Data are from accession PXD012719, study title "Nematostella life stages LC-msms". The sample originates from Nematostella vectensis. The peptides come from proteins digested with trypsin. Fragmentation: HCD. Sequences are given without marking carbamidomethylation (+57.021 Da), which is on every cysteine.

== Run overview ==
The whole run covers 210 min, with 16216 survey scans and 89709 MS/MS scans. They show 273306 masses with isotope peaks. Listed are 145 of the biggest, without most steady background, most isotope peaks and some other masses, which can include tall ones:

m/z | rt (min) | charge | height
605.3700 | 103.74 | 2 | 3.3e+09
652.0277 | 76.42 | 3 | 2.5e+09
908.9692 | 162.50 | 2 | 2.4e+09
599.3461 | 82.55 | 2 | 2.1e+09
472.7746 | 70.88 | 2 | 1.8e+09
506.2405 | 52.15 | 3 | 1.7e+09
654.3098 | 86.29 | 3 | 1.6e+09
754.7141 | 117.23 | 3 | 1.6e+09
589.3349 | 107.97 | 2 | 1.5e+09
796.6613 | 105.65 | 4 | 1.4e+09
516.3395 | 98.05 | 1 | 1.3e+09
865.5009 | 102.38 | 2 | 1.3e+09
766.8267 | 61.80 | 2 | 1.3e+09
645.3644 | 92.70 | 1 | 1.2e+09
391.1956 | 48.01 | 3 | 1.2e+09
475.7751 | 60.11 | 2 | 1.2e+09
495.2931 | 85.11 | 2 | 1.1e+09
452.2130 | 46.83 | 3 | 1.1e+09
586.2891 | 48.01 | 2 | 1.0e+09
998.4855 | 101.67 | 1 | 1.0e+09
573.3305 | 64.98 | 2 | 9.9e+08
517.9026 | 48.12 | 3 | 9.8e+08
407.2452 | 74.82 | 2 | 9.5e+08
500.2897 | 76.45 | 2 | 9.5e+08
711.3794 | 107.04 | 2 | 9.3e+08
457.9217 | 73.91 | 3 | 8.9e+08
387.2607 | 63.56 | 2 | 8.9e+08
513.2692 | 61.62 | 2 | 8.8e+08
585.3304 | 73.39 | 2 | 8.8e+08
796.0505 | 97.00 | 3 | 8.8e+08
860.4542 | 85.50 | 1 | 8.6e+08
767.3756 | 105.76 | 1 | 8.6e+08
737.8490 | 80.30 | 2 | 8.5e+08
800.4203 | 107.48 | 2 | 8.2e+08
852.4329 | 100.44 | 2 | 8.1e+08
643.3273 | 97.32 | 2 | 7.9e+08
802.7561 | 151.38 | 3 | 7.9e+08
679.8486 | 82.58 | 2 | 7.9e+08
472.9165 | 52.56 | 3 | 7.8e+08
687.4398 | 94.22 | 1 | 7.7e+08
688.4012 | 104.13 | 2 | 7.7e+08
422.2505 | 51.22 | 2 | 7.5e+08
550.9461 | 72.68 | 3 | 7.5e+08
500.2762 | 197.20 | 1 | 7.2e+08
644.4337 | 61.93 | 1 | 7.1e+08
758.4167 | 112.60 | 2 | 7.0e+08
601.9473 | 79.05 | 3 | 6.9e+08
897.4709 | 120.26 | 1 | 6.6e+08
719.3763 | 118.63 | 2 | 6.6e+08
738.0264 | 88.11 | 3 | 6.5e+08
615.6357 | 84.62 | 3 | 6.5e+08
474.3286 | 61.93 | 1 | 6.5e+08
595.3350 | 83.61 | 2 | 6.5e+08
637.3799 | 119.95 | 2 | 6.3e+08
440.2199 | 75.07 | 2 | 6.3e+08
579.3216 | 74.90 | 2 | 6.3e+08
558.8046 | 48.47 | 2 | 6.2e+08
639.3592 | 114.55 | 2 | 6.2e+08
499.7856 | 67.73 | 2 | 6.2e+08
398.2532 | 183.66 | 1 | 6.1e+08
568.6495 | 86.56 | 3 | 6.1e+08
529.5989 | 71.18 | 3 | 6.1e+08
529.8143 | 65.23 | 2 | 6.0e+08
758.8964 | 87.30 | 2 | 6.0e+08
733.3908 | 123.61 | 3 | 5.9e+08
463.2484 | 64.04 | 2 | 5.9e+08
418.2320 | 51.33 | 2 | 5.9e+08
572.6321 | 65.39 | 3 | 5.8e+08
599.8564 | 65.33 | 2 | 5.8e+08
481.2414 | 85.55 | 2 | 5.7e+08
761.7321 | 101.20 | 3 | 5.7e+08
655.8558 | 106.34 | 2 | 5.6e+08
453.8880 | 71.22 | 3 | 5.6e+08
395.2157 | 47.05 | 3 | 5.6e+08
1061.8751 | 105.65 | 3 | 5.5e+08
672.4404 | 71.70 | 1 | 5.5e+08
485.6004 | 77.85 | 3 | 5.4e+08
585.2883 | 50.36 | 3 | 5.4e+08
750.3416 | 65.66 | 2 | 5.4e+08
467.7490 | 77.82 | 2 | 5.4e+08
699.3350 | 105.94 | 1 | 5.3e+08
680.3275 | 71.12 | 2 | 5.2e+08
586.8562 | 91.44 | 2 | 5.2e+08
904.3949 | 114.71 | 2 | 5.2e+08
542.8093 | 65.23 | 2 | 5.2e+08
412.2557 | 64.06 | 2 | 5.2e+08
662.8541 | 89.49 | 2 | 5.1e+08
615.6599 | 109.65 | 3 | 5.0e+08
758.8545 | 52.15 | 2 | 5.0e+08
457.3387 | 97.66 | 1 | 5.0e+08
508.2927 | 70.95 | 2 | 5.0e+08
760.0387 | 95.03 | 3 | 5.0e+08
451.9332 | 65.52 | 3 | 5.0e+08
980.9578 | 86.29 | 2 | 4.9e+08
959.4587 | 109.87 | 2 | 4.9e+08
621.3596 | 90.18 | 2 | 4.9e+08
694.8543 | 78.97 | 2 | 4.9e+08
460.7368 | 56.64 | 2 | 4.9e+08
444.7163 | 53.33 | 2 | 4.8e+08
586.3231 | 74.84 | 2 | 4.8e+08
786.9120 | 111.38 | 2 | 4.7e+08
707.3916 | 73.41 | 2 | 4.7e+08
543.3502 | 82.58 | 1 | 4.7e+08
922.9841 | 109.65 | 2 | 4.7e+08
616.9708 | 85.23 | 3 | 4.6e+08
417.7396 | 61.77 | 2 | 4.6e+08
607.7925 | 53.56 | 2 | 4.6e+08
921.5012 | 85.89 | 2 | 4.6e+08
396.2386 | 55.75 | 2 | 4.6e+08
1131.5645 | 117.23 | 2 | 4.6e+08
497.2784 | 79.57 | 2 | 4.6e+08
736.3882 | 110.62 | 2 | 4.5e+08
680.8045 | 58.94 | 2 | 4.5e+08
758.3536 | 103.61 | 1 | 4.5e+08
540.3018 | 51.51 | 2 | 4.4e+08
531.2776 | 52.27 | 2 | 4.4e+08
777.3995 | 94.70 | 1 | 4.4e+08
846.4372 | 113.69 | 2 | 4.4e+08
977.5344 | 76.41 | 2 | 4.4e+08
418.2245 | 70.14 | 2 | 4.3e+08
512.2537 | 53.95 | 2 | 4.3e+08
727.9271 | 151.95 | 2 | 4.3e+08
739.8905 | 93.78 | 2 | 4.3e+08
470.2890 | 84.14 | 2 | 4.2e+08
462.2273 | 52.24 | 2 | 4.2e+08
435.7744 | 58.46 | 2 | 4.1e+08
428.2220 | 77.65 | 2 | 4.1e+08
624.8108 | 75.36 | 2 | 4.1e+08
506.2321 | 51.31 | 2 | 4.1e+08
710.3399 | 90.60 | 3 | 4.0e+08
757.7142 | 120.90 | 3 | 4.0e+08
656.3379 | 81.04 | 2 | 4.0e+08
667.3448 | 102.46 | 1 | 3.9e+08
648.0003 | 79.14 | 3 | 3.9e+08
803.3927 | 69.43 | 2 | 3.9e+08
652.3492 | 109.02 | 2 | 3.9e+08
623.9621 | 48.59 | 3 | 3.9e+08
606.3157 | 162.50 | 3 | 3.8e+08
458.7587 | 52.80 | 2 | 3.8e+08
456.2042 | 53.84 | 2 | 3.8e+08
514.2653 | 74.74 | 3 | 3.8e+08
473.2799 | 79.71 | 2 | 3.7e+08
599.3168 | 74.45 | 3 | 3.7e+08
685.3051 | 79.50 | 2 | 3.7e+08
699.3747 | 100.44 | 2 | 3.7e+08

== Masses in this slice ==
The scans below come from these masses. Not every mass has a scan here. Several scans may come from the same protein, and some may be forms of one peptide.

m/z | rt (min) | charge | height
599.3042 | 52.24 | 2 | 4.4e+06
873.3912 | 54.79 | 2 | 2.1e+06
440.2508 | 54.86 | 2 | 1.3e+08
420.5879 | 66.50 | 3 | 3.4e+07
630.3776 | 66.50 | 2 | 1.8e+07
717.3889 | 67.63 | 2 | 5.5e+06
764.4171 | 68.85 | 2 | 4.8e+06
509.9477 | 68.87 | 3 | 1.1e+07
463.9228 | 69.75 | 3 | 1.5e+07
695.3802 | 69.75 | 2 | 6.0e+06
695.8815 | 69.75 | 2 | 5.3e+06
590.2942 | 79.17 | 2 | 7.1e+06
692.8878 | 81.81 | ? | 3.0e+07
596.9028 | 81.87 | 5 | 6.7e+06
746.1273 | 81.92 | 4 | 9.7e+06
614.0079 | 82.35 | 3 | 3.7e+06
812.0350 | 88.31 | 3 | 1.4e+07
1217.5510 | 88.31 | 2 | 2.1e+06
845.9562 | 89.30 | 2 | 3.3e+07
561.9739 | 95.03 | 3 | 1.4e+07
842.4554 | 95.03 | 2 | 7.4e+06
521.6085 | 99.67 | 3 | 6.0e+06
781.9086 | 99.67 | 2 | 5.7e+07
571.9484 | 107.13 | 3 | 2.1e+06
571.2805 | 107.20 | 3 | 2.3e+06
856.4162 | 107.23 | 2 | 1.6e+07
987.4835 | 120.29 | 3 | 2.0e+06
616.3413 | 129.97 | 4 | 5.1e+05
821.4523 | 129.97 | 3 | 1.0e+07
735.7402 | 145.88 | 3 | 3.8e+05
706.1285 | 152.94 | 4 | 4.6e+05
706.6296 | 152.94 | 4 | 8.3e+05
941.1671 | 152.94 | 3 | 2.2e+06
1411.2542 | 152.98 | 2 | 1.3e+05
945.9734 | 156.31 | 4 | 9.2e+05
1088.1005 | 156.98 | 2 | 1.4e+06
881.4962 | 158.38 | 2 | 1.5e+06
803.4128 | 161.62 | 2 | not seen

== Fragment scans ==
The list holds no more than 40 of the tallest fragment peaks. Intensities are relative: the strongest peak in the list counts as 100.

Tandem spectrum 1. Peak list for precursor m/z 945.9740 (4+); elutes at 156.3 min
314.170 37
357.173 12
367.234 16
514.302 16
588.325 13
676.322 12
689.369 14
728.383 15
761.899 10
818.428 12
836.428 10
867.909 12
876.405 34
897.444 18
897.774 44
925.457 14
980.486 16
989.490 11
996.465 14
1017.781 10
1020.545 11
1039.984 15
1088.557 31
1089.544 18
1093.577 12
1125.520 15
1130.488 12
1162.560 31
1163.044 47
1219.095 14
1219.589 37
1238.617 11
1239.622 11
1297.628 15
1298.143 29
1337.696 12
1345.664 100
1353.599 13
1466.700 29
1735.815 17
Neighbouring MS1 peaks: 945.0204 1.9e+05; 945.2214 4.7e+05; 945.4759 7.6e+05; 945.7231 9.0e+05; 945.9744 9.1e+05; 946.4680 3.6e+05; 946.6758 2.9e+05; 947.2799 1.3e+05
Best candidate: YIDQGVAELVPGVLFVDEVHMLDIECFTYLHR picked at isotope +3 (good, 90%)
Ion assignments: 1345.664 -> y22 2+ | 897.774 -> y22 3+ M+1 | 1219.589 -> y19 2+ M+1 | 314.170 -> internal AEL | 876.405 -> b8 | 1162.560 -> y18 2+ | 1088.557 -> b10 | 1466.700 -> y11 | 897.444 -> y22 3+ | 514.302 -> internal PGVLF | 367.234 -> internal LVPG | 1125.520 -> y8 | 996.465 -> y7 | 689.369 -> y5 | 1219.095 -> y19 2+ | 588.325 -> y4 | 1353.599 -> y10 | 676.322 -> b6 | 867.909 -> y13 2+ | 818.428 -> y6-H2O | 357.173 -> internal IDQ | 1239.622 -> y9 M+1 | 1238.617 -> y9 | 989.490 -> b9 | 836.428 -> y6

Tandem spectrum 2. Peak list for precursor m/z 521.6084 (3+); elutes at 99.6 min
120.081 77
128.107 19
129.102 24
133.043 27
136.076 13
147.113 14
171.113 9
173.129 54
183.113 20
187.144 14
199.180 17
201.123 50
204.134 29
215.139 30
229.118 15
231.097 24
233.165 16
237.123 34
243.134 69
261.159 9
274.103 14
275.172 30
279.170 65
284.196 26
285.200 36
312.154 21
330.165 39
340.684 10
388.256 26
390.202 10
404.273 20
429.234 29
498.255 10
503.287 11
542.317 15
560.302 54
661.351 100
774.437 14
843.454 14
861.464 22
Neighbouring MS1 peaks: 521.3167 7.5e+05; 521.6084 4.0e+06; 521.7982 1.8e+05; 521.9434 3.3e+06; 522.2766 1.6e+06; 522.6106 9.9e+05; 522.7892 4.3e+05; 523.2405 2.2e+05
Best candidate: VTEVLCSLTGDLAGK (firm, 99%)
Ion assignments: 661.351 -> y7 | 173.129 -> a2 | 560.302 -> y6 | 201.123 -> b2 | 330.165 -> b3 | 275.172 -> y3 | 215.139 -> internal LT | 204.134 -> y2 | 429.234 -> b4 | 133.043 -> immonium C(cam) | 388.256 -> y4 | 129.102 -> y1-H2O | 231.097 -> internal TE | 861.464 -> y9 | 312.154 -> b3-H2O | 183.113 -> b2-H2O | 542.317 -> b5 | 229.118 -> internal EV | 147.113 -> y1 | 187.144 -> internal LT-CO | 274.103 -> internal TGD | 843.454 -> y9-H2O | 774.437 -> y8 | 503.287 -> y5

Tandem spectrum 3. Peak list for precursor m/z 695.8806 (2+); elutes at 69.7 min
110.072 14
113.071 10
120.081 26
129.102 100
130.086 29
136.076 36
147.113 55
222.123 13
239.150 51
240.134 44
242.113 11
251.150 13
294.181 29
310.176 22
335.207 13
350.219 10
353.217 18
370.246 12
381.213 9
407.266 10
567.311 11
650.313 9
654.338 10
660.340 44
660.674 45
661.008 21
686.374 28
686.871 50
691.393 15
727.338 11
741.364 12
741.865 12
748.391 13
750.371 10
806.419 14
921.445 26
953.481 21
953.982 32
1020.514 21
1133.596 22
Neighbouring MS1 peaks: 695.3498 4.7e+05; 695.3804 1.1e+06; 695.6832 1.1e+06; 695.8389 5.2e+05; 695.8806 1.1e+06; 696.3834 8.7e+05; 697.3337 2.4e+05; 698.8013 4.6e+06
Best candidate: QKLVDDHFLFK picked at isotope +1 (firm, 99%)
Ion assignments: 129.102 -> y1-H2O | 147.113 -> y1 | 239.150 -> b2-H2O | 686.871 -> precursor-NH3 2+ | 240.134 -> b2-NH3 | 130.086 -> y1-NH3 | 294.181 -> y2 | 686.374 -> precursor-H2O 2+ | 921.445 -> y7 | 120.081 -> immonium F | 1133.596 -> y9 | 1020.514 -> y8 | 353.217 -> b3-NH3 | 691.393 -> y5 | 110.072 -> immonium H | 806.419 -> y6 | 370.246 -> b3 | 407.266 -> y3

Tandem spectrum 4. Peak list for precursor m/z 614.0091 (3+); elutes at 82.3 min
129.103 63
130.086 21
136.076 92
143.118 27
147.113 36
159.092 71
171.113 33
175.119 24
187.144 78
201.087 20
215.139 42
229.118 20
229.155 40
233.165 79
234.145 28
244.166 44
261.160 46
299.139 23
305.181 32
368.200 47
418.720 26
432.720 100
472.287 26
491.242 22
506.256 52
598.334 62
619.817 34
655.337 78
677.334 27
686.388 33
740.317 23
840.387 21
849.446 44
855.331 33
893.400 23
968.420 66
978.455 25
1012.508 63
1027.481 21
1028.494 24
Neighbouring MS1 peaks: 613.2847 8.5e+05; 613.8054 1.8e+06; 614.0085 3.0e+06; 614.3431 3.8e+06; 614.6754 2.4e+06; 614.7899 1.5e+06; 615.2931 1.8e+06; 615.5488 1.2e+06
Best candidate: RLNVDHEFVQAIIASK (firm, 99%)
Ion assignments: 432.720 -> b7 2+ | 655.337 -> b11 2+ | 129.103 -> y1-H2O | 598.334 -> b5 | 506.256 -> b8 2+ | 368.200 -> b6 2+ | 147.113 -> y1 | 619.817 -> b10 2+ | 305.181 -> y3 | 234.145 -> y2 | 130.086 -> y1-NH3

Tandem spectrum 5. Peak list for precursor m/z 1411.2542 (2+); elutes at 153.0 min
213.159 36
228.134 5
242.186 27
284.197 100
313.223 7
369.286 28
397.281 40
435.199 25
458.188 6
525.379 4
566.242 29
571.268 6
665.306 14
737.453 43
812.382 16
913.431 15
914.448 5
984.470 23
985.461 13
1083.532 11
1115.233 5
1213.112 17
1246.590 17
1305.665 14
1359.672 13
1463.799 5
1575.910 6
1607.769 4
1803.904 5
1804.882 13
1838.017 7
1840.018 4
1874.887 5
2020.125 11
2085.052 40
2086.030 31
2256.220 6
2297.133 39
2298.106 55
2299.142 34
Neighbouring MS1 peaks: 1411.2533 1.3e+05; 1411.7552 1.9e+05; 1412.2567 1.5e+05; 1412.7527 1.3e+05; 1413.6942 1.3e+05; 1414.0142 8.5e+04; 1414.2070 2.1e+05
Best candidate: VLALKPDPLASLEDIYVATFVMCQK (firm, 99%)
Ion assignments: 284.197 -> b3 | 737.453 -> b7 | 397.281 -> b4 | 2085.052 -> y18 | 2297.133 -> y20 | 213.159 -> b2 | 566.242 -> y4 | 369.286 -> a4 | 242.186 -> internal LK | 435.199 -> y3 | 984.470 -> y8 | 1213.112 -> y21 2+ | 1246.590 -> y10 | 812.382 -> y6 | 913.431 -> y7 | 665.306 -> y5 | 1359.672 -> y11 | 1083.532 -> y9 | 1838.017 -> b17 | 313.223 -> internal ALK | 2256.220 -> b21 | 1575.910 -> b15 | 1874.887 -> y16 | 525.379 -> b5

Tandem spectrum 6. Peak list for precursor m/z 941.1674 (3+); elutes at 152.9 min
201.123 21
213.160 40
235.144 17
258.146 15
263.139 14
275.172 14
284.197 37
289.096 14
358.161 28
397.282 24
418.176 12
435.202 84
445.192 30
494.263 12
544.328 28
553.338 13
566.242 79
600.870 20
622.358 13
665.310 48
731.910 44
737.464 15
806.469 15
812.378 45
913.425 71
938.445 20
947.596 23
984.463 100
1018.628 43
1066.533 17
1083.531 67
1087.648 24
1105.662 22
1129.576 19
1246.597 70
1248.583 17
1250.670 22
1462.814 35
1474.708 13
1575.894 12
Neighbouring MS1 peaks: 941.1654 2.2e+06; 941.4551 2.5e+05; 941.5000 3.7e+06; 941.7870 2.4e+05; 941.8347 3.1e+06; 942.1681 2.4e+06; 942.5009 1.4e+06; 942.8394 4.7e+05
Same neutral mass as scan 5, in a different charge state and at about the same time. Shared peaks include scan 5's y3, y4, y5, y6, y7, y8, y9 and y10.
Best candidate: VLALKPDPLASLEDIYVATFVMCQK (firm, 99%)
Ion assignments: 984.463 -> y8 | 435.202 -> y3 | 566.242 -> y4 | 913.425 -> y7 | 1246.597 -> y10 | 1083.531 -> y9 | 665.310 -> y5 | 812.378 -> y6 | 731.910 -> b14 2+ | 1018.628 -> b10 | 213.160 -> b2 | 284.197 -> b3 | 1462.814 -> b14 | 445.192 -> internal SLED | 358.161 -> internal LED | 544.328 -> b11-H2O 2+ | 1087.648 -> b11-H2O | 397.282 -> b4 | 947.596 -> b9 | 1105.662 -> b11 | 201.123 -> internal SL | 600.870 -> b12-H2O 2+ | 235.144 -> internal YV-CO | 258.146 -> y2-NH3 | 289.096 -> internal CQ | 263.139 -> internal YV | 275.172 -> y2 | 1474.708 -> y12 | 553.338 -> b11 2+ | 494.263 -> internal PDPLA | 418.176 -> y3-NH3 | 1575.894 -> b15

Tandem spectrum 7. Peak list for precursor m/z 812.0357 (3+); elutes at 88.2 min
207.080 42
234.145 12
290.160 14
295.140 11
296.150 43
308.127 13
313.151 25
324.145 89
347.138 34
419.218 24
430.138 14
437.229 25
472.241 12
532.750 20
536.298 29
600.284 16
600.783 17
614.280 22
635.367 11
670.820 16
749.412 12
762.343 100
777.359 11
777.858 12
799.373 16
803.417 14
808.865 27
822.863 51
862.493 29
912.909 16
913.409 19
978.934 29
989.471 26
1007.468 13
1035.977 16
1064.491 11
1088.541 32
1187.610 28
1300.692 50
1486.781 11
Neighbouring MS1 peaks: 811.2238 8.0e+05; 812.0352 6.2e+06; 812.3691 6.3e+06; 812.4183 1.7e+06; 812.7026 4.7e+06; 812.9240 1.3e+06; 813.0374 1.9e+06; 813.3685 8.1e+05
Best candidate: LGFQHTDAHGYLSGCPTNLGTGM (good, 90%)
Ion assignments: 822.863 -> b15 2+ | 207.080 -> y2 | 347.138 -> y4-H2O | 978.934 -> b18 2+ | 313.151 -> internal PTN | 614.280 -> b11 2+ | 532.750 -> b10 2+ | 913.409 -> b17-NH3 2+ | 799.373 -> b7 | 670.820 -> b12 2+ | 912.909 -> b17-H2O 2+ | 308.127 -> y3 | 1007.468 -> b9 | 1064.491 -> b10 | 295.140 -> internal PTN-H2O

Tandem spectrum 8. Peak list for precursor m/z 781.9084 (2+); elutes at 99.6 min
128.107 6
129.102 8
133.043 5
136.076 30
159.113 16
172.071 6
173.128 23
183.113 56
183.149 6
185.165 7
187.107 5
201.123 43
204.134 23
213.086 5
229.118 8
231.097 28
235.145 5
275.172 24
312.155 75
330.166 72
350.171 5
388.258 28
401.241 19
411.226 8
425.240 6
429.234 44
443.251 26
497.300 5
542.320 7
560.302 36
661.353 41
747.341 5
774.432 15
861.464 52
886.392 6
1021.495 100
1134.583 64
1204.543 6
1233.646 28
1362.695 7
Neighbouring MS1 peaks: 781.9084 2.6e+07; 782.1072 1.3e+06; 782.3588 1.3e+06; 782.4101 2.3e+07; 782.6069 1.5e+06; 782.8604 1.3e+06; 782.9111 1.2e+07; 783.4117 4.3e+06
Same neutral mass as scan 2, at another charge and at about the same time. Shared peaks include scan 2's b5, y2, y3, y4, y6, y7, y8 and y9.
Best candidate: VTEVLCSLTGDLAGK (firm, 99%)
Ion assignments: 1021.495 -> y10 | 312.155 -> b3-H2O | 330.166 -> b3 | 1134.583 -> y11 | 183.113 -> b2-H2O | 861.464 -> y9 | 429.234 -> b4 | 201.123 -> b2 | 661.353 -> y7 | 560.302 -> y6 | 231.097 -> internal TE | 1233.646 -> y12 | 388.258 -> y4 | 443.251 -> internal TEVL | 275.172 -> y3 | 173.128 -> a2 | 204.134 -> y2 | 401.241 -> a4 | 774.432 -> y8 | 229.118 -> internal EV | 129.102 -> y1-H2O | 411.226 -> b4-H2O | 542.320 -> b5 | 1362.695 -> y13 | 133.043 -> immonium C(cam) | 187.107 -> y2-NH3 | 213.086 -> internal TE-H2O

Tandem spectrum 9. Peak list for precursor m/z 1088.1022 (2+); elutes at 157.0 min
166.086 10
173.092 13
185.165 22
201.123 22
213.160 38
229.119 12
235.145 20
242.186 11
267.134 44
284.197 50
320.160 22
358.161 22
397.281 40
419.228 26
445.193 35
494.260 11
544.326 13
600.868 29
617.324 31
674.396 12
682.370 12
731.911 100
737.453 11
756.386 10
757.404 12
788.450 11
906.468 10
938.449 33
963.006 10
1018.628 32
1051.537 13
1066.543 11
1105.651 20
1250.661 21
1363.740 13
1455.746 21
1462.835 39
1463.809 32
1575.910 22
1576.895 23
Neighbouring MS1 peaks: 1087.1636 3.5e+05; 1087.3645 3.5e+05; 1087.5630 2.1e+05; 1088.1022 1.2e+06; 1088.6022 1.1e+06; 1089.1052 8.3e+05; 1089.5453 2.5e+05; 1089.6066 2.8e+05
Compared with scan 6, the neutral mass is about 646.29 Da lighter. Recurring here: scan 6's b2, b3, b4, b10, b11, b14 2+ and b15. Moved by the same mass: that scan's y6 to 166.086 (y1 here), y7 to 267.134 (y2 here).
Best candidate: VLALKPDPLASLEDIYVATF (firm, 99%)
Ion assignments: 731.911 -> b14 2+ | 284.197 -> b3 | 267.134 -> y2 | 397.281 -> b4 | 213.160 -> b2 | 445.193 -> internal SLED | 1018.628 -> b10 | 600.868 -> b12-H2O 2+ | 419.228 -> y4-H2O | 320.160 -> y3-H2O | 201.123 -> internal SL | 185.165 -> a2 | 358.161 -> internal LED | 1575.910 -> b15 | 1105.651 -> b11 | 544.326 -> b11-H2O 2+ | 173.092 -> internal AT | 229.119 -> internal DI | 674.396 -> b13 2+ | 242.186 -> internal LK | 737.453 -> b7 | 494.260 -> internal PDPLA | 788.450 -> b15 2+ | 166.086 -> y1

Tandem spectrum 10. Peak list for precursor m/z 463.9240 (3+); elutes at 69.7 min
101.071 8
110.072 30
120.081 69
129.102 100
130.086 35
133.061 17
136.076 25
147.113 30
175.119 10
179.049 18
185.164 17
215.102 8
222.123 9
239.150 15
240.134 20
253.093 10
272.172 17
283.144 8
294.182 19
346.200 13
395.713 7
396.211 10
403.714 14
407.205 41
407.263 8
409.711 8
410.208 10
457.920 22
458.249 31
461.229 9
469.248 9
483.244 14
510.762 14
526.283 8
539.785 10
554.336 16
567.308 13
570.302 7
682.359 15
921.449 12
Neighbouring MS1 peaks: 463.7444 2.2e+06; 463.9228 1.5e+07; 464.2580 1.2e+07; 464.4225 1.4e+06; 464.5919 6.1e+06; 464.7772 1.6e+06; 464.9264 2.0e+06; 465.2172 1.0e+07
Best candidate: QKLVDDHFLFK (firm, 99%)
Ion assignments: 129.102 -> y1-H2O | 120.081 -> b2-H2O 2+ | 130.086 -> y1-NH3 | 458.249 -> precursor-NH3 3+ | 110.072 -> immonium H | 147.113 -> y1 | 457.920 -> precursor-H2O 3+ | 240.134 -> b2-NH3 | 294.182 -> y2 | 554.336 -> y4 | 239.150 -> b2-H2O | 403.714 -> y6 2+ | 510.762 -> y8 2+ | 483.244 -> b8-H2O 2+ | 567.308 -> y9 2+ | 346.200 -> y5 2+ | 921.449 -> y7 | 539.785 -> b9-H2O 2+ | 253.093 -> internal DH | 410.208 -> b7-NH3 2+ | 461.229 -> y7 2+ | 409.711 -> b7-H2O 2+ | 407.263 -> y3 | 215.102 -> internal VD | 101.071 -> a1

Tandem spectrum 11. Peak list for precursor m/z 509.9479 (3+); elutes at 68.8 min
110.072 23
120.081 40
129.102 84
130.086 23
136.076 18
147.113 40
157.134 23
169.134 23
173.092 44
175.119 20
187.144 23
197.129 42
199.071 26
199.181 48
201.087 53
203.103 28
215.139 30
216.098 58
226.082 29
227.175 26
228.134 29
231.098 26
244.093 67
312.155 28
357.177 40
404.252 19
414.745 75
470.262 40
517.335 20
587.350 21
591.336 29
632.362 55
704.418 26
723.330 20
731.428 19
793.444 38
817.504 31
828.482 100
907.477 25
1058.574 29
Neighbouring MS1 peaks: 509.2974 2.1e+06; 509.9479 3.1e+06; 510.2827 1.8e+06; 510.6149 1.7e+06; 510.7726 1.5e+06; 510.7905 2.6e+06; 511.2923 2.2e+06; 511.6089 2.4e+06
Best candidate: NELLTEPVDLKEK (firm, 99%)
Ion assignments: 828.482 -> y7 | 129.102 -> y1-H2O | 414.745 -> y7 2+ | 244.093 -> b2 | 216.098 -> a2 | 632.362 -> y5 | 199.181 -> internal LL-CO | 197.129 -> internal PV | 470.262 -> b4 | 357.177 -> b3 | 147.113 -> y1 | 215.139 -> internal LT | 226.082 -> b2-H2O | 1058.574 -> y9 | 312.155 -> internal PVD | 203.103 -> internal TE-CO | 231.098 -> internal TE | 227.175 -> internal LL | 187.144 -> internal LT-CO | 169.134 -> internal PV-CO | 130.086 -> y1-NH3 | 517.335 -> y4 | 731.428 -> y6 | 404.252 -> y3

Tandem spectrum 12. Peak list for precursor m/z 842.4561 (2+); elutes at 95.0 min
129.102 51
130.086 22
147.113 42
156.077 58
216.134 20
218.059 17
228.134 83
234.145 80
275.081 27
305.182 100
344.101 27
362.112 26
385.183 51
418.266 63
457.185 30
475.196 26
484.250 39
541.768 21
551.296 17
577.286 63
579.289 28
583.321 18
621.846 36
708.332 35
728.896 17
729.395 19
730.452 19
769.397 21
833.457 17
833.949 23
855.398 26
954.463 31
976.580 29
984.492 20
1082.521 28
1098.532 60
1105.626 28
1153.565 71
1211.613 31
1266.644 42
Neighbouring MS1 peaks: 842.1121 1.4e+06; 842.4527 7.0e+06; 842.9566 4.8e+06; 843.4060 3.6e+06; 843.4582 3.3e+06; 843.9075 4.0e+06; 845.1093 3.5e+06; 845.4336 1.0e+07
Compared with scan 4, the neutral mass is about 156.11 Da lighter. Shared peaks include that scan's y1, y2 and y3. Shifted by that mass, divided by the ion's charge: scan 4's b10 2+ to 541.768 (b9 2+ here), b11 2+ to 577.286 (b10 2+ here).
Best candidate: LNVDHEFVQAIIASK (firm, 99%)
Ion assignments: 305.182 -> y3 | 228.134 -> b2 | 234.145 -> y2 | 1153.565 -> b10 | 418.266 -> y4 | 577.286 -> b10 2+ | 129.102 -> y1-H2O | 1266.644 -> b11 | 147.113 -> y1 | 621.846 -> y11 2+ | 708.332 -> b6 | 954.463 -> b8 | 976.580 -> y9 | 579.289 -> b5 | 1082.521 -> b9 | 1105.626 -> y10 | 855.398 -> b7 | 833.949 -> precursor-NH3 2+ | 130.086 -> y1-NH3 | 769.397 -> b14 2+ | 541.768 -> b9 2+ | 216.134 -> y2-H2O | 729.395 -> y13 2+ M+1 | 730.452 -> y7 | 833.457 -> precursor-H2O 2+ | 551.296 -> a5 | 728.896 -> y13 2+

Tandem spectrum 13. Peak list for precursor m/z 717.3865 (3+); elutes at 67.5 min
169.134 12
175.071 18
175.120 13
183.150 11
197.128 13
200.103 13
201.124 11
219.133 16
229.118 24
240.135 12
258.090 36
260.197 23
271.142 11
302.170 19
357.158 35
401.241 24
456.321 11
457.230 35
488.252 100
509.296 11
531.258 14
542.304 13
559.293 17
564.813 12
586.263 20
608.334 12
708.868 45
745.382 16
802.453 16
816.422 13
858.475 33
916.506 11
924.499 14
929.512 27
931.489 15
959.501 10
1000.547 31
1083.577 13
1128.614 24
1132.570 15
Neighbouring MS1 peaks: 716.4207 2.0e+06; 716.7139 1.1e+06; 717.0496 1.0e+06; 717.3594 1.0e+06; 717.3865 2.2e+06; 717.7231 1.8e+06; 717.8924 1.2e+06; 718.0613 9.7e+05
Best candidate: EKVEAGDVIYIEANSGAVKR picked at isotope +2 (tentative, 60%); other (tentative, 40%)
Ion assignments: 802.453 -> y8 | 931.489 -> y9 | 175.120 -> y1 | 240.135 -> b2-H2O

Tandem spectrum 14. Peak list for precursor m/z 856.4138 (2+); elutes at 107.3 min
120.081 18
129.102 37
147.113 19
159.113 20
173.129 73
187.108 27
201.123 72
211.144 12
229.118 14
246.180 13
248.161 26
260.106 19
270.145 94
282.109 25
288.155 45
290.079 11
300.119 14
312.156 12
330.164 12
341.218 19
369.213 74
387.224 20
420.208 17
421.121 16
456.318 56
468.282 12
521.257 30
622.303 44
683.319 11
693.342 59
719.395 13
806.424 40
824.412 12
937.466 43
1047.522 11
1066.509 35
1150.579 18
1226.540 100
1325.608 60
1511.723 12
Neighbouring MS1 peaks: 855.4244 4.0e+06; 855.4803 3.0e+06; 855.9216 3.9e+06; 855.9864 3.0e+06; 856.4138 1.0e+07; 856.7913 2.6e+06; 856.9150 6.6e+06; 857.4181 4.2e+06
Best candidate: SLSVVCEMLATTGDTK (firm, 99%)
Ion assignments: 1226.540 -> y11 | 270.145 -> b3-H2O | 369.213 -> b4-H2O | 173.129 -> a2 | 201.123 -> b2 | 1325.608 -> y12 | 693.342 -> y7 | 288.155 -> b3 | 622.303 -> y6 | 937.466 -> y9 | 806.424 -> y8 | 129.102 -> y1-H2O | 1066.509 -> y10 | 521.257 -> y5 | 187.108 -> internal SV | 248.161 -> y2 | 387.224 -> b4 | 159.113 -> internal SV-CO | 147.113 -> y1 | 260.106 -> internal VC | 420.208 -> y4 | 421.121 -> internal CEM | 468.282 -> b5-H2O | 290.079 -> internal CE

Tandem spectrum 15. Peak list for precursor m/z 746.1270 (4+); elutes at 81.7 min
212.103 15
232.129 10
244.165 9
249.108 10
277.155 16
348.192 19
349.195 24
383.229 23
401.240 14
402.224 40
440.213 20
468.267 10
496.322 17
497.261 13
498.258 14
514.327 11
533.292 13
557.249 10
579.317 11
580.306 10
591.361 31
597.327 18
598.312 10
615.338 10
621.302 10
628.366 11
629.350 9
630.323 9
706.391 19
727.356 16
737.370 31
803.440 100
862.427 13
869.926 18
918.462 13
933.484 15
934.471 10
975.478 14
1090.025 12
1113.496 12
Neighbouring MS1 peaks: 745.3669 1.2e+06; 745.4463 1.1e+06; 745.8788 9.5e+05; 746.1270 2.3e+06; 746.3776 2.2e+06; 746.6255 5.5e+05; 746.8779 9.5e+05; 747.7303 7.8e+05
Best candidate: LADKHTSDMNPEKVTAPNLDPDGVFIR picked at isotope +1 (good, 85%); other (speculative, 15%)
Ion assignments: 803.440 -> y7 | 402.224 -> y7 2+ | 591.361 -> y5 | 440.213 -> internal PNLD | 706.391 -> y6 | 869.926 -> b16 2+ | 975.478 -> b18 2+ | 918.462 -> y8 | 1113.496 -> b10 | 557.249 -> b10 2+

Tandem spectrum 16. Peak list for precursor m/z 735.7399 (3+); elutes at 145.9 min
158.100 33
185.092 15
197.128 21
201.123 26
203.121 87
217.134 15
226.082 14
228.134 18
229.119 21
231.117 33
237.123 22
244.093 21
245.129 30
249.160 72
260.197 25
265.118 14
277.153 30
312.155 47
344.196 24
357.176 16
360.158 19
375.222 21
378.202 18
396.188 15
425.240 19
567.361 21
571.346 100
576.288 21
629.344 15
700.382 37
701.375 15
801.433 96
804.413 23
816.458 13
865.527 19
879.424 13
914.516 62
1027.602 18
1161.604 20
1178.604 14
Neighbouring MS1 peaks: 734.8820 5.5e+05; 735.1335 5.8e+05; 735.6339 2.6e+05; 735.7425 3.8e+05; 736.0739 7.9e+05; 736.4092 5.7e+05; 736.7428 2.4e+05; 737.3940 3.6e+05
Best candidate: YLTTPFVLNELLTEPVDLK (firm, 99%)
Ion assignments: 571.346 -> y5 | 801.433 -> y7 | 249.160 -> a2 | 914.516 -> y8 | 312.155 -> internal PVD | 700.382 -> y6 | 245.129 -> internal PF | 277.153 -> b2 | 201.123 -> internal DL-CO | 260.197 -> y2 | 344.196 -> internal PFV | 244.093 -> internal NE | 229.119 -> internal DL | 197.128 -> internal PV | 375.222 -> y3 | 425.240 -> internal PVDL | 1027.602 -> y9 | 228.134 -> internal LN | 378.202 -> b3 | 357.176 -> internal LNE | 217.134 -> internal PF-CO | 1178.604 -> b10 | 226.082 -> internal NE-H2O

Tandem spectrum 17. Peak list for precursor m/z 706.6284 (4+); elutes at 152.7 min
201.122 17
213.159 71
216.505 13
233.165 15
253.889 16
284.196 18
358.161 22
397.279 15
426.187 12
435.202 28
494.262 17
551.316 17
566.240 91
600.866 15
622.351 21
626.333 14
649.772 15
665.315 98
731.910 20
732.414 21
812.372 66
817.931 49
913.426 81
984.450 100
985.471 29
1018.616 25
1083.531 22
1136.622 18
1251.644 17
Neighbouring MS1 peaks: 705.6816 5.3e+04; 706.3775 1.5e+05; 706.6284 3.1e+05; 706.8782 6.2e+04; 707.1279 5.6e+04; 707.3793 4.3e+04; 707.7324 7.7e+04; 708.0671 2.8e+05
Best candidate: VLALKPDPLASLEDIYVATFVMCQK picked at isotope +2 (firm, 99%)
Ion assignments: 665.315 -> y5 | 566.240 -> y4 | 913.426 -> y7 | 213.159 -> b2 | 812.372 -> y6 | 435.202 -> y3 | 1018.616 -> b10 | 358.161 -> internal LED | 1083.531 -> y9 | 732.414 -> b14 2+ M+1 | 731.910 -> b14 2+ | 284.196 -> b3 | 201.122 -> internal SL | 494.262 -> internal PDPLA | 600.866 -> b12-H2O 2+ | 397.279 -> b4

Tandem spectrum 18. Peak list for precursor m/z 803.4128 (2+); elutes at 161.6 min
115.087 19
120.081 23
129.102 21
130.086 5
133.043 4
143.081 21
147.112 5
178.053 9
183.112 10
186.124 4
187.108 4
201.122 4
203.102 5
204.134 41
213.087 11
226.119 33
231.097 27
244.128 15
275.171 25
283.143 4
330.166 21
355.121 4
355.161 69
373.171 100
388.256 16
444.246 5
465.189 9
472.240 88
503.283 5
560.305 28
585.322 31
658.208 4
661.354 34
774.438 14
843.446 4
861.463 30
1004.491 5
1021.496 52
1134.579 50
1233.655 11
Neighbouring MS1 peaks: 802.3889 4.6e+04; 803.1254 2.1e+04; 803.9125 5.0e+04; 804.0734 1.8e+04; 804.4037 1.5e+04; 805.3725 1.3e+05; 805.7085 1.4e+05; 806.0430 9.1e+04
Relative to scan 2, the neutral mass is about 43.01 Da heavier. The peaks in common include that scan's y2, y3, y4, y5, y6, y7, y8 and y9. Moved by the same mass: that scan's b2 to 244.128, b3 to 373.171, b4 to 472.240, b5 to 585.322.
Best candidate: [Carbamyl]-VTEVLCSLTGDLAGK (good, 90%)
Ion assignments: 373.171 -> b3 | 472.240 -> b4 | 355.161 -> b3-H2O | 1021.496 -> y10 | 1134.579 -> y11 | 204.134 -> y2 | 661.354 -> y7 | 226.119 -> b2-H2O | 585.322 -> b5 | 861.463 -> y9 | 560.305 -> y6 | 231.097 -> internal TE | 275.171 -> y3 | 330.166 -> internal TEV | 129.102 -> y1-H2O | 143.081 -> b1 | 115.087 -> a1 | 388.256 -> y4 | 244.128 -> b2 | 774.438 -> y8 | 1233.655 -> y12 | 213.087 -> internal TE-H2O | 183.112 -> internal SL-H2O | 147.112 -> y1 | 503.283 -> y5 | 130.086 -> y1-NH3 | 444.246 -> a4 | 203.102 -> internal TE-CO | 186.124 -> y2-H2O | 201.122 -> internal SL | 843.446 -> y9-H2O | 133.043 -> immonium C(cam) | 187.108 -> y2-NH3

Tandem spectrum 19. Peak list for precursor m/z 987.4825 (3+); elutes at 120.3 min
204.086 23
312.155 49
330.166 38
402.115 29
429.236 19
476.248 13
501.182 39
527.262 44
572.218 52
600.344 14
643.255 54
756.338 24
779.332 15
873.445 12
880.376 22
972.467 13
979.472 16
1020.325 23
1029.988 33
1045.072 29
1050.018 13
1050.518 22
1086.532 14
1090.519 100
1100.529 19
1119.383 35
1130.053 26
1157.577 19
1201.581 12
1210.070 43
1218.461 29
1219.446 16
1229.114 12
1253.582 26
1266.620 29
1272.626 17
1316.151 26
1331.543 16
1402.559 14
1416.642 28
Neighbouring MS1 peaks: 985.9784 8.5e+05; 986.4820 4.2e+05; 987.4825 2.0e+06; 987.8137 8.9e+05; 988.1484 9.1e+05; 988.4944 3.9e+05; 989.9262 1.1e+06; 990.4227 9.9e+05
Best candidate: VTEVLCSLTGDLAGKYYPLTGMDEATR (firm, 99%)
Ion assignments: 1090.519 -> y10 | 312.155 -> b3-H2O | 1210.070 -> y22 2+ | 330.166 -> b3 | 1029.988 -> y19 2+ | 1266.620 -> y23 2+ | 1416.642 -> y12 | 1316.151 -> y24 2+ | 1253.582 -> y11 | 1130.053 -> y21 2+ | 880.376 -> y8 | 429.236 -> b4 | 979.472 -> y18 2+ | 779.332 -> y7 | 1086.532 -> y20 2+ | 476.248 -> y4

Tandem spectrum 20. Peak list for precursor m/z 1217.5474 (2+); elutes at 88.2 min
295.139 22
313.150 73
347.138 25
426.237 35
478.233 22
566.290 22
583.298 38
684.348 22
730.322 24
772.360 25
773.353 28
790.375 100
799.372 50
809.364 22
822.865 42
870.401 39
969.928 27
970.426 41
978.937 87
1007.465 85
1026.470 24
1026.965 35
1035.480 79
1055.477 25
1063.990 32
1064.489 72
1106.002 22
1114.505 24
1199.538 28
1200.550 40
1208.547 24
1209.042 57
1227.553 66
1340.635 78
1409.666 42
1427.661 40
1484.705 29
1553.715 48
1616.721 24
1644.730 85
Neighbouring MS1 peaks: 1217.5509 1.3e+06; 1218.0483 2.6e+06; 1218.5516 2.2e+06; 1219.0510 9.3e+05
Same neutral mass as scan 7, in a different charge state and at about the same time. The peaks in common include scan 7's b7, b9, b10, b15 2+ and b18 2+.
Best candidate: LGFQHTDAHGYLSGCPTNLGTGM (firm, 99%)
Ion assignments: 790.375 -> y8 | 978.937 -> b18 2+ | 1007.465 -> b9 | 1644.730 -> b15 | 1035.480 -> b19 2+ | 1340.635 -> b12 | 313.150 -> internal PTN | 1064.489 -> b10 | 1227.553 -> b11 | 1209.042 -> precursor-NH3 2+ | 799.372 -> b7 | 822.865 -> b15 2+ | 1409.666 -> b13-H2O | 970.426 -> b18-NH3 2+ | 1427.661 -> b13 | 870.401 -> b8 | 583.298 -> b5 | 426.237 -> internal PTNL | 1026.965 -> b19-NH3 2+ | 1063.990 -> b20 2+ | 1484.705 -> b14 | 773.353 -> y8-NH3 | 969.928 -> b18-H2O 2+ | 772.360 -> y8-H2O | 1055.477 -> b20-NH3 2+ | 347.138 -> y4-H2O | 1026.470 -> b19-H2O 2+ | 1114.505 -> b21 2+ | 1208.547 -> precursor-H2O 2+ | 1616.721 -> a15 | 295.139 -> internal PTN-H2O | 478.233 -> y5 | 684.348 -> b6 | 809.364 -> y16-H2O 2+ | 1106.002 -> b21-NH3 2+

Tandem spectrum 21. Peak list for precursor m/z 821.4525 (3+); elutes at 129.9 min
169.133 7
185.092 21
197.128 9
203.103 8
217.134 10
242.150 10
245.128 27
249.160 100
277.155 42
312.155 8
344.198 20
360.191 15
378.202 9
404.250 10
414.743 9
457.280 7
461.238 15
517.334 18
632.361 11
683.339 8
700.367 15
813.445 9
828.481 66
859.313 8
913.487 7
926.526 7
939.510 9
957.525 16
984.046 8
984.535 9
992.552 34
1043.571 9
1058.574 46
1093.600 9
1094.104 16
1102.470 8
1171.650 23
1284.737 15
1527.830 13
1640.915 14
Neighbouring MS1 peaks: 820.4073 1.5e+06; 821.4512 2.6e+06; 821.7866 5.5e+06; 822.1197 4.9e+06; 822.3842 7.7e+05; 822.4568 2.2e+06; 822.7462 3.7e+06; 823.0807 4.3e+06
Against scan 16, the neutral mass is about 257.14 Da heavier. Recurring here: scan 16's b2 and b3. Shifted by that mass: scan 16's y2 to 517.334 (y4 here), y3 to 632.361 (y5 here), y5 to 828.481 (y7 here), y6 to 957.525 (y8 here), y7 to 1058.574 (y9 here).
Best candidate: YLTTPFVLNELLTEPVDLKEK (firm, 99%)
Ion assignments: 249.160 -> a2 | 828.481 -> y7 | 1058.574 -> y9 | 277.155 -> b2 | 992.552 -> y17 2+ | 245.128 -> internal PF | 1171.650 -> y10 | 185.092 -> internal TT-H2O | 344.198 -> internal PFV | 517.334 -> y4 | 957.525 -> y8 | 1094.104 -> b19 2+ | 360.191 -> b3-H2O | 1284.737 -> y11 | 461.238 -> b4-H2O | 700.367 -> internal PFVLNE | 1640.915 -> y14 | 1527.830 -> y13 | 632.361 -> y5 | 217.134 -> internal PF-CO | 404.250 -> y3 | 378.202 -> b3 | 414.743 -> y7 2+ | 1093.600 -> y19 2+ | 939.510 -> y8-H2O | 197.128 -> internal PV | 203.103 -> internal TT | 312.155 -> internal PVD | 984.046 -> y17-NH3 2+ | 169.133 -> internal PV-CO | 457.280 -> internal PFVL

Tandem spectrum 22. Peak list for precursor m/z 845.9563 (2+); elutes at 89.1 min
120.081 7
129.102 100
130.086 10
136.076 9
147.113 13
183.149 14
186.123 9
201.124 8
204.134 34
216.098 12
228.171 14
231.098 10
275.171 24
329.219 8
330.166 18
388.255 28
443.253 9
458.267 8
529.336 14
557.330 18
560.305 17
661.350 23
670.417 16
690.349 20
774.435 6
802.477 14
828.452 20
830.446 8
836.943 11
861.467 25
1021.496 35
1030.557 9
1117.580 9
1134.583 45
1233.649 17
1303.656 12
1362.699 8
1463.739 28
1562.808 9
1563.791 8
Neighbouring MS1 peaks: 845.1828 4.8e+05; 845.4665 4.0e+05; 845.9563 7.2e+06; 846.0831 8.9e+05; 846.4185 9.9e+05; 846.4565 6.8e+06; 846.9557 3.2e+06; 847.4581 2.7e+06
Against scan 2, this peptide measures about 128.09 Da heavier. Shared peaks include scan 2's y1, y2, y3, y4, y6, y7, y8 and y9. Shifted by that mass: scan 2's b2 to 329.219 (b3 here), b4 to 557.330 (b5 here), b5 to 670.417 (b6 here).
Best candidate: KVTEVLCSLTGDLAGK (firm, 99%)
Ion assignments: 129.102 -> y1-H2O | 1134.583 -> y11 | 1021.496 -> y10 | 204.134 -> y2 | 388.255 -> y4 | 1463.739 -> y14 | 861.467 -> y9 | 275.171 -> y3 | 661.350 -> y7 | 557.330 -> b5 | 330.166 -> internal VTE | 560.305 -> y6 | 1233.649 -> y12 | 670.417 -> b6 | 529.336 -> a5 | 228.171 -> b2 | 147.113 -> y1 | 1303.656 -> b12 | 836.943 -> precursor-H2O 2+ | 231.098 -> internal TE | 130.086 -> y1-NH3 | 1030.557 -> b9 | 186.123 -> y2-H2O | 1562.808 -> y15 | 443.253 -> internal TEVL | 1362.699 -> y13 | 201.124 -> internal VT | 830.446 -> b7 | 329.219 -> b3 | 774.435 -> y8

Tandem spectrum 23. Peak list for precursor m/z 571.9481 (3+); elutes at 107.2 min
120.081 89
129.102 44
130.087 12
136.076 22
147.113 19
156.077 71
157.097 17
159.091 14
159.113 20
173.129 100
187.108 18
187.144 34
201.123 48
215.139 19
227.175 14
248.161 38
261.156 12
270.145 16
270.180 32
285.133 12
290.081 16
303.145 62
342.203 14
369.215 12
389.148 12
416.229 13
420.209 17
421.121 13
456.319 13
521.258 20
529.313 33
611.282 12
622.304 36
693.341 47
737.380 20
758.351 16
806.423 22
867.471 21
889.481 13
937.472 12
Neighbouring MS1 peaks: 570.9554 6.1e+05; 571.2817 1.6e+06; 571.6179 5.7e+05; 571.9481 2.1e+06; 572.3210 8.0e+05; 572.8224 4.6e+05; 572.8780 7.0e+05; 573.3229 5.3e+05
Best candidate: SLSVVCEMLATTGDTK picked at isotope +2 (firm, 99%)
Ion assignments: 173.129 -> a2 | 303.145 -> y6-NH3 2+ | 201.123 -> b2 | 693.341 -> y7 | 129.102 -> y1-H2O | 248.161 -> y2 | 622.304 -> y6 | 806.423 -> y8 | 521.258 -> y5 | 159.113 -> internal SV-CO | 147.113 -> y1 | 187.108 -> internal SV | 420.209 -> y4 | 290.081 -> internal CE | 270.145 -> b3-H2O | 421.121 -> internal CEM | 130.087 -> y1-NH3 | 389.148 -> internal VCE | 937.472 -> y9 | 369.215 -> b4-H2O

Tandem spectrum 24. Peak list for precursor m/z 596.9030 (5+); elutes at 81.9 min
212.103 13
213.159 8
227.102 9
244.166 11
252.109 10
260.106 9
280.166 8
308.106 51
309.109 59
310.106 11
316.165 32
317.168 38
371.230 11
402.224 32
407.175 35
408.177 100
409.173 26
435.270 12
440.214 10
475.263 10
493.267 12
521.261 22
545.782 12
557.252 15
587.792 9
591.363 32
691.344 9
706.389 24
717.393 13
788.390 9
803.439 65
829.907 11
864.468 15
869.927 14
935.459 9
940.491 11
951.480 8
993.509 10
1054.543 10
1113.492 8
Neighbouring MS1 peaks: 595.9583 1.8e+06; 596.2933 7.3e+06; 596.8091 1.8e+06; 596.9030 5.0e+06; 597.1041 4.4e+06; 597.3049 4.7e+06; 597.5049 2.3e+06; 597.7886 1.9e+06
Best candidate: LADKHTSDMNPEKVTAPNLDPDGVFIR (tentative, 60%); other (tentative, 40%)
Ion assignments: 803.439 -> y7 | 591.363 -> y5 | 402.224 -> y7 2+ | 706.389 -> y6 | 557.252 -> b10 2+ | 869.927 -> b16 2+ | 435.270 -> y3 | 440.214 -> internal PNLD | 1113.492 -> b10

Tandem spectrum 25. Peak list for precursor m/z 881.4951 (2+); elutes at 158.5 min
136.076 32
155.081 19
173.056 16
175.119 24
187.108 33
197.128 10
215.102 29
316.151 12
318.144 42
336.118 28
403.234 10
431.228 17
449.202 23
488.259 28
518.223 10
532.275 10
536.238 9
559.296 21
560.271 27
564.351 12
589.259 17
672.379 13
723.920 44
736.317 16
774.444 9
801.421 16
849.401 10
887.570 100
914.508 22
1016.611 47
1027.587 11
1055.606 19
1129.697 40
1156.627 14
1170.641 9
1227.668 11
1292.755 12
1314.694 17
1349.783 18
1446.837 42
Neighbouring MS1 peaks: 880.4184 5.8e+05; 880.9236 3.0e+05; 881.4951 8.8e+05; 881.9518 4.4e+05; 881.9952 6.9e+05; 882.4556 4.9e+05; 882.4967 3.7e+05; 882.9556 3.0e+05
Best candidate: DVTPGYLEPLLYLIR (firm, 99%)
Ion assignments: 887.570 -> y7 | 1016.611 -> y8 | 723.920 -> y12 2+ | 318.144 -> internal PGY | 1446.837 -> y12 | 1129.697 -> y9 | 187.108 -> a2 | 136.076 -> immonium Y | 215.102 -> b2 | 560.271 -> internal PGYLE | 175.119 -> y1 | 155.081 -> internal PG | 1349.783 -> y11 | 431.228 -> internal PGYL | 564.351 -> y4 | 316.151 -> b3 | 1292.755 -> y10 | 774.444 -> y13 2+

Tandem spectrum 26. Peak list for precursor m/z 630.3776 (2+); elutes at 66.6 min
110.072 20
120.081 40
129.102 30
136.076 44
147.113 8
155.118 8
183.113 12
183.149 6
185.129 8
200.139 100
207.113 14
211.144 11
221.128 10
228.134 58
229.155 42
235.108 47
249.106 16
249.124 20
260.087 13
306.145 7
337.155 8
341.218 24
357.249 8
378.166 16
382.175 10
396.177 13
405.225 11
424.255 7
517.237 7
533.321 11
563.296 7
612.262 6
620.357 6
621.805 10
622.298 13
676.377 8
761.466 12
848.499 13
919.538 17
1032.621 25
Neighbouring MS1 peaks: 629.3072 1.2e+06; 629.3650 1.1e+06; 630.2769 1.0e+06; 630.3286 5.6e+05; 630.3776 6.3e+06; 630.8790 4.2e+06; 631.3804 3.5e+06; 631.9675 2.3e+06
Best candidate: NILASPGHIKPL (firm, 99%)
Ion assignments: 200.139 -> a2 | 228.134 -> b2 | 229.155 -> y2 | 1032.621 -> y10 | 341.218 -> b3 | 110.072 -> immonium H | 919.538 -> y9 | 848.499 -> y8 | 761.466 -> y7 | 533.321 -> internal PGHIK | 405.225 -> internal PGHI | 211.144 -> y2-H2O | 185.129 -> internal LA | 357.249 -> y3

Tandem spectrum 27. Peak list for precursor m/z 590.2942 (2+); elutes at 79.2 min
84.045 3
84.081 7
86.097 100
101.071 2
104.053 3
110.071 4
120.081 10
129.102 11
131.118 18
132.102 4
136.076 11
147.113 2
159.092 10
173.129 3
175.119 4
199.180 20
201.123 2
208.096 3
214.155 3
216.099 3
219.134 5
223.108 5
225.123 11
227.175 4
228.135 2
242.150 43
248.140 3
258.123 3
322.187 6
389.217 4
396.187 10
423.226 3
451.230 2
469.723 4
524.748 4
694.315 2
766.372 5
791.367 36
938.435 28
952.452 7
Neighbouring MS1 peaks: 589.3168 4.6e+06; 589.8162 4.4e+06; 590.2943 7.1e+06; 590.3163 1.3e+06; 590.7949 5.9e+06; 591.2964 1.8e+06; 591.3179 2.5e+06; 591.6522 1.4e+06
Best candidate: IQFPNEEFR (firm, 99%)
Ion assignments: 86.097 -> immonium L/I | 242.150 -> b2 | 791.367 -> y6 | 938.435 -> y7 | 225.123 -> b2-NH3 | 396.187 -> y6 2+ | 120.081 -> immonium F | 322.187 -> y2 | 469.723 -> y7 2+ | 175.119 -> y1 | 389.217 -> b3 | 524.748 -> y8-H2O 2+ | 84.045 -> immonium E-H2O | 214.155 -> a2 | 694.315 -> y5 | 451.230 -> y3 | 101.071 -> immonium Q

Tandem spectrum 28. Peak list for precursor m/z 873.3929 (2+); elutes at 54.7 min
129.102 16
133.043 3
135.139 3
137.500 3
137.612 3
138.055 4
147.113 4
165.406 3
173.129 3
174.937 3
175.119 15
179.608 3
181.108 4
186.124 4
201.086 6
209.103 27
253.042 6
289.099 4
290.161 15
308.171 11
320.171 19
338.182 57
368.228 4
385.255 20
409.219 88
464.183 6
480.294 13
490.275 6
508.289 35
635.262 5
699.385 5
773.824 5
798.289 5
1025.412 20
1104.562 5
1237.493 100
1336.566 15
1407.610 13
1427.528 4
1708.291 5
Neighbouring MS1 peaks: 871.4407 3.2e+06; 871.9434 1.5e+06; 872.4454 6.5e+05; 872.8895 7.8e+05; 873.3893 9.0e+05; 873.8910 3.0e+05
Best candidate: SLHAVPDLNSSECCR picked at isotope +1 (good, 90%)
Ion assignments: 1237.493 -> y10 | 409.219 -> b4 | 338.182 -> b3 | 508.289 -> b5 | 209.103 -> internal HA | 1025.412 -> y8 | 320.171 -> b3-H2O | 175.119 -> y1 | 1336.566 -> y11 | 1407.610 -> y12 | 480.294 -> a5 | 308.171 -> internal HAV | 490.275 -> b5-H2O | 798.289 -> y6 | 181.108 -> internal HA-CO | 133.043 -> immonium C(cam) | 173.129 -> a2

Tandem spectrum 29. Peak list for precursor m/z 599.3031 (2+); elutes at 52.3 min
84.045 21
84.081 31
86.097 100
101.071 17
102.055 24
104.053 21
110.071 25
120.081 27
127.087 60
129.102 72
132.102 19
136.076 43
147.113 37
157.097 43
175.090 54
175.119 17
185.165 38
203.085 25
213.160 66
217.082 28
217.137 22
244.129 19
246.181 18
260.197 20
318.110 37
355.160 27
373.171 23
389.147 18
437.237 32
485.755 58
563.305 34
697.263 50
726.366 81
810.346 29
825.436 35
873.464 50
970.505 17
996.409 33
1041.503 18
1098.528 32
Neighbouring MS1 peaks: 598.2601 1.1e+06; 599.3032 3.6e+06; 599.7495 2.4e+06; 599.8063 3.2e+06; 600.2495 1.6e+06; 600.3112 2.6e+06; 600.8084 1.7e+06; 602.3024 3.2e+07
Best candidate: VGSEVYSTEVK (firm, 99%)
Ion assignments: 726.366 -> y6 | 129.102 -> a2 | 157.097 -> b2 | 136.076 -> immonium Y | 147.113 -> y1 | 825.436 -> y7 | 563.305 -> y5 | 1098.528 -> y10 | 84.081 -> immonium K-NH3 | 355.160 -> b4-H2O | 102.055 -> immonium E | 373.171 -> b4 | 84.045 -> immonium E-H2O | 244.129 -> b3 | 246.181 -> y2 | 1041.503 -> y9

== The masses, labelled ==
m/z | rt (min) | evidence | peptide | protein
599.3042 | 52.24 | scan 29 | VGSEVYSTEVK | RuvB-like helicase (A7S760)
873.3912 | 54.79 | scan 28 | SLHAVPDLNSSECCR picked at isotope +1 | Gasdermin pore forming domain-containing protein (A7T146)
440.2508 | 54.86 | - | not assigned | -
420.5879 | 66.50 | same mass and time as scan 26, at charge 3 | NILASPGHIKPL | Gasdermin pore forming domain-containing protein (A7T146)
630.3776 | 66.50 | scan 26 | NILASPGHIKPL | Gasdermin pore forming domain-containing protein (A7T146)
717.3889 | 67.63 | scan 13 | EKVEAGDVIYIEANSGAVKR picked at isotope +2 (uncertain) | RuvB-like helicase (A7S760), if the peptide is right
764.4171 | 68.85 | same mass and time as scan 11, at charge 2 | NELLTEPVDLKEK | Gasdermin pore forming domain-containing protein (A7T146)
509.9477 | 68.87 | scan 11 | NELLTEPVDLKEK | Gasdermin pore forming domain-containing protein (A7T146)
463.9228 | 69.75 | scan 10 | QKLVDDHFLFK | Two-domain arginine kinase (I0FXI7)
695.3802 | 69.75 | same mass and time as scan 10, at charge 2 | QKLVDDHFLFK | Two-domain arginine kinase (I0FXI7)
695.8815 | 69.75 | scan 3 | QKLVDDHFLFK picked at isotope +1 | Two-domain arginine kinase (I0FXI7)
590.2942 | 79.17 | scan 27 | IQFPNEEFR | Gasdermin pore forming domain-containing protein (A7T146)
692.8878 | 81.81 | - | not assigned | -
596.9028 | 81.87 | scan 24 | LADKHTSDMNPEKVTAPNLDPDGVFIR (uncertain) | Two-domain arginine kinase (I0FXI7), if the peptide is right
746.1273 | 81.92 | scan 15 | LADKHTSDMNPEKVTAPNLDPDGVFIR picked at isotope +1 | Two-domain arginine kinase (I0FXI7)
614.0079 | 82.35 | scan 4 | RLNVDHEFVQAIIASK | Gasdermin pore forming domain-containing protein (A7T146)
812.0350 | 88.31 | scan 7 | LGFQHTDAHGYLSGCPTNLGTGM | Two-domain arginine kinase (I0FXI7)
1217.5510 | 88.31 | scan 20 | LGFQHTDAHGYLSGCPTNLGTGM | Two-domain arginine kinase (I0FXI7)
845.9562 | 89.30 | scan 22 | KVTEVLCSLTGDLAGK | Two-domain arginine kinase (I0FXI7)
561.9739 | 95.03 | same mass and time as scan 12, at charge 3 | LNVDHEFVQAIIASK | Gasdermin pore forming domain-containing protein (A7T146)
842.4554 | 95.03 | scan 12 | LNVDHEFVQAIIASK | Gasdermin pore forming domain-containing protein (A7T146)
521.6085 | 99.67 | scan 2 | VTEVLCSLTGDLAGK | Two-domain arginine kinase (I0FXI7)
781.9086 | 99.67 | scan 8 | VTEVLCSLTGDLAGK | Two-domain arginine kinase (I0FXI7)
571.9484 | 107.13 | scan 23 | SLSVVCEMLATTGDTK picked at isotope +2 | Gasdermin pore forming domain-containing protein (A7T146)
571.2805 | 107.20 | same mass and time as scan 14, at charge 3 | SLSVVCEMLATTGDTK | Gasdermin pore forming domain-containing protein (A7T146)
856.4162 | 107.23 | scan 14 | SLSVVCEMLATTGDTK | Gasdermin pore forming domain-containing protein (A7T146)
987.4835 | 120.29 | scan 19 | VTEVLCSLTGDLAGKYYPLTGMDEATR | Two-domain arginine kinase (I0FXI7)
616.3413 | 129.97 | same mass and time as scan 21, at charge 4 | YLTTPFVLNELLTEPVDLKEK | Gasdermin pore forming domain-containing protein (A7T146)
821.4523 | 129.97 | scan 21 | YLTTPFVLNELLTEPVDLKEK | Gasdermin pore forming domain-containing protein (A7T146)
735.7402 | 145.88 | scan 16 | YLTTPFVLNELLTEPVDLK | Gasdermin pore forming domain-containing protein (A7T146)
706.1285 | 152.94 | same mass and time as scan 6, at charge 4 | VLALKPDPLASLEDIYVATFVMCQK | Gasdermin pore forming domain-containing protein (A7T146)
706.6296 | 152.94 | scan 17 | VLALKPDPLASLEDIYVATFVMCQK picked at isotope +2 | Gasdermin pore forming domain-containing protein (A7T146)
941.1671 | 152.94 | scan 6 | VLALKPDPLASLEDIYVATFVMCQK | Gasdermin pore forming domain-containing protein (A7T146)
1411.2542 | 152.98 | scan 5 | VLALKPDPLASLEDIYVATFVMCQK | Gasdermin pore forming domain-containing protein (A7T146)
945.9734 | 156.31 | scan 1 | YIDQGVAELVPGVLFVDEVHMLDIECFTYLHR picked at isotope +3 | RuvB-like helicase (A7S760)
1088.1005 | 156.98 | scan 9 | VLALKPDPLASLEDIYVATF | Gasdermin pore forming domain-containing protein (A7T146)
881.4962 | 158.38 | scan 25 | DVTPGYLEPLLYLIR | Gasdermin pore forming domain-containing protein (A7T146)
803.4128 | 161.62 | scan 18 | [Carbamyl]-VTEVLCSLTGDLAGK | Two-domain arginine kinase (I0FXI7)

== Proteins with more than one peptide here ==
- Scans 1 and 29: 2 peptides of RuvB-like helicase (NEMVEDRAFT_v1g186514, A7S760). These scans cover residues 97-107 and 286-317 of its 455 residues. Scan 13 may belong here too.
- Scans 2, 3, 7, 8, 10, 15, 18, 19, 20 and 22: 6 peptides of Two-domain arginine kinase (I0FXI7). These scans cover residues 451-477, 507-545 and 613-635 of its 714 residues. Scan 24 may belong here too.
- Scans 4, 5, 6, 9, 11, 12, 14, 16, 17, 21, 23, 25, 26, 27 and 28: 12 peptides of Gasdermin pore forming domain-containing protein (NEMVEDRAFT_v1g248453, A7T146). These scans cover residues 19-33, 52-72, 139-154, 157-172, 294-305, 355-363, 389-403 and 448-472 of its 472 residues.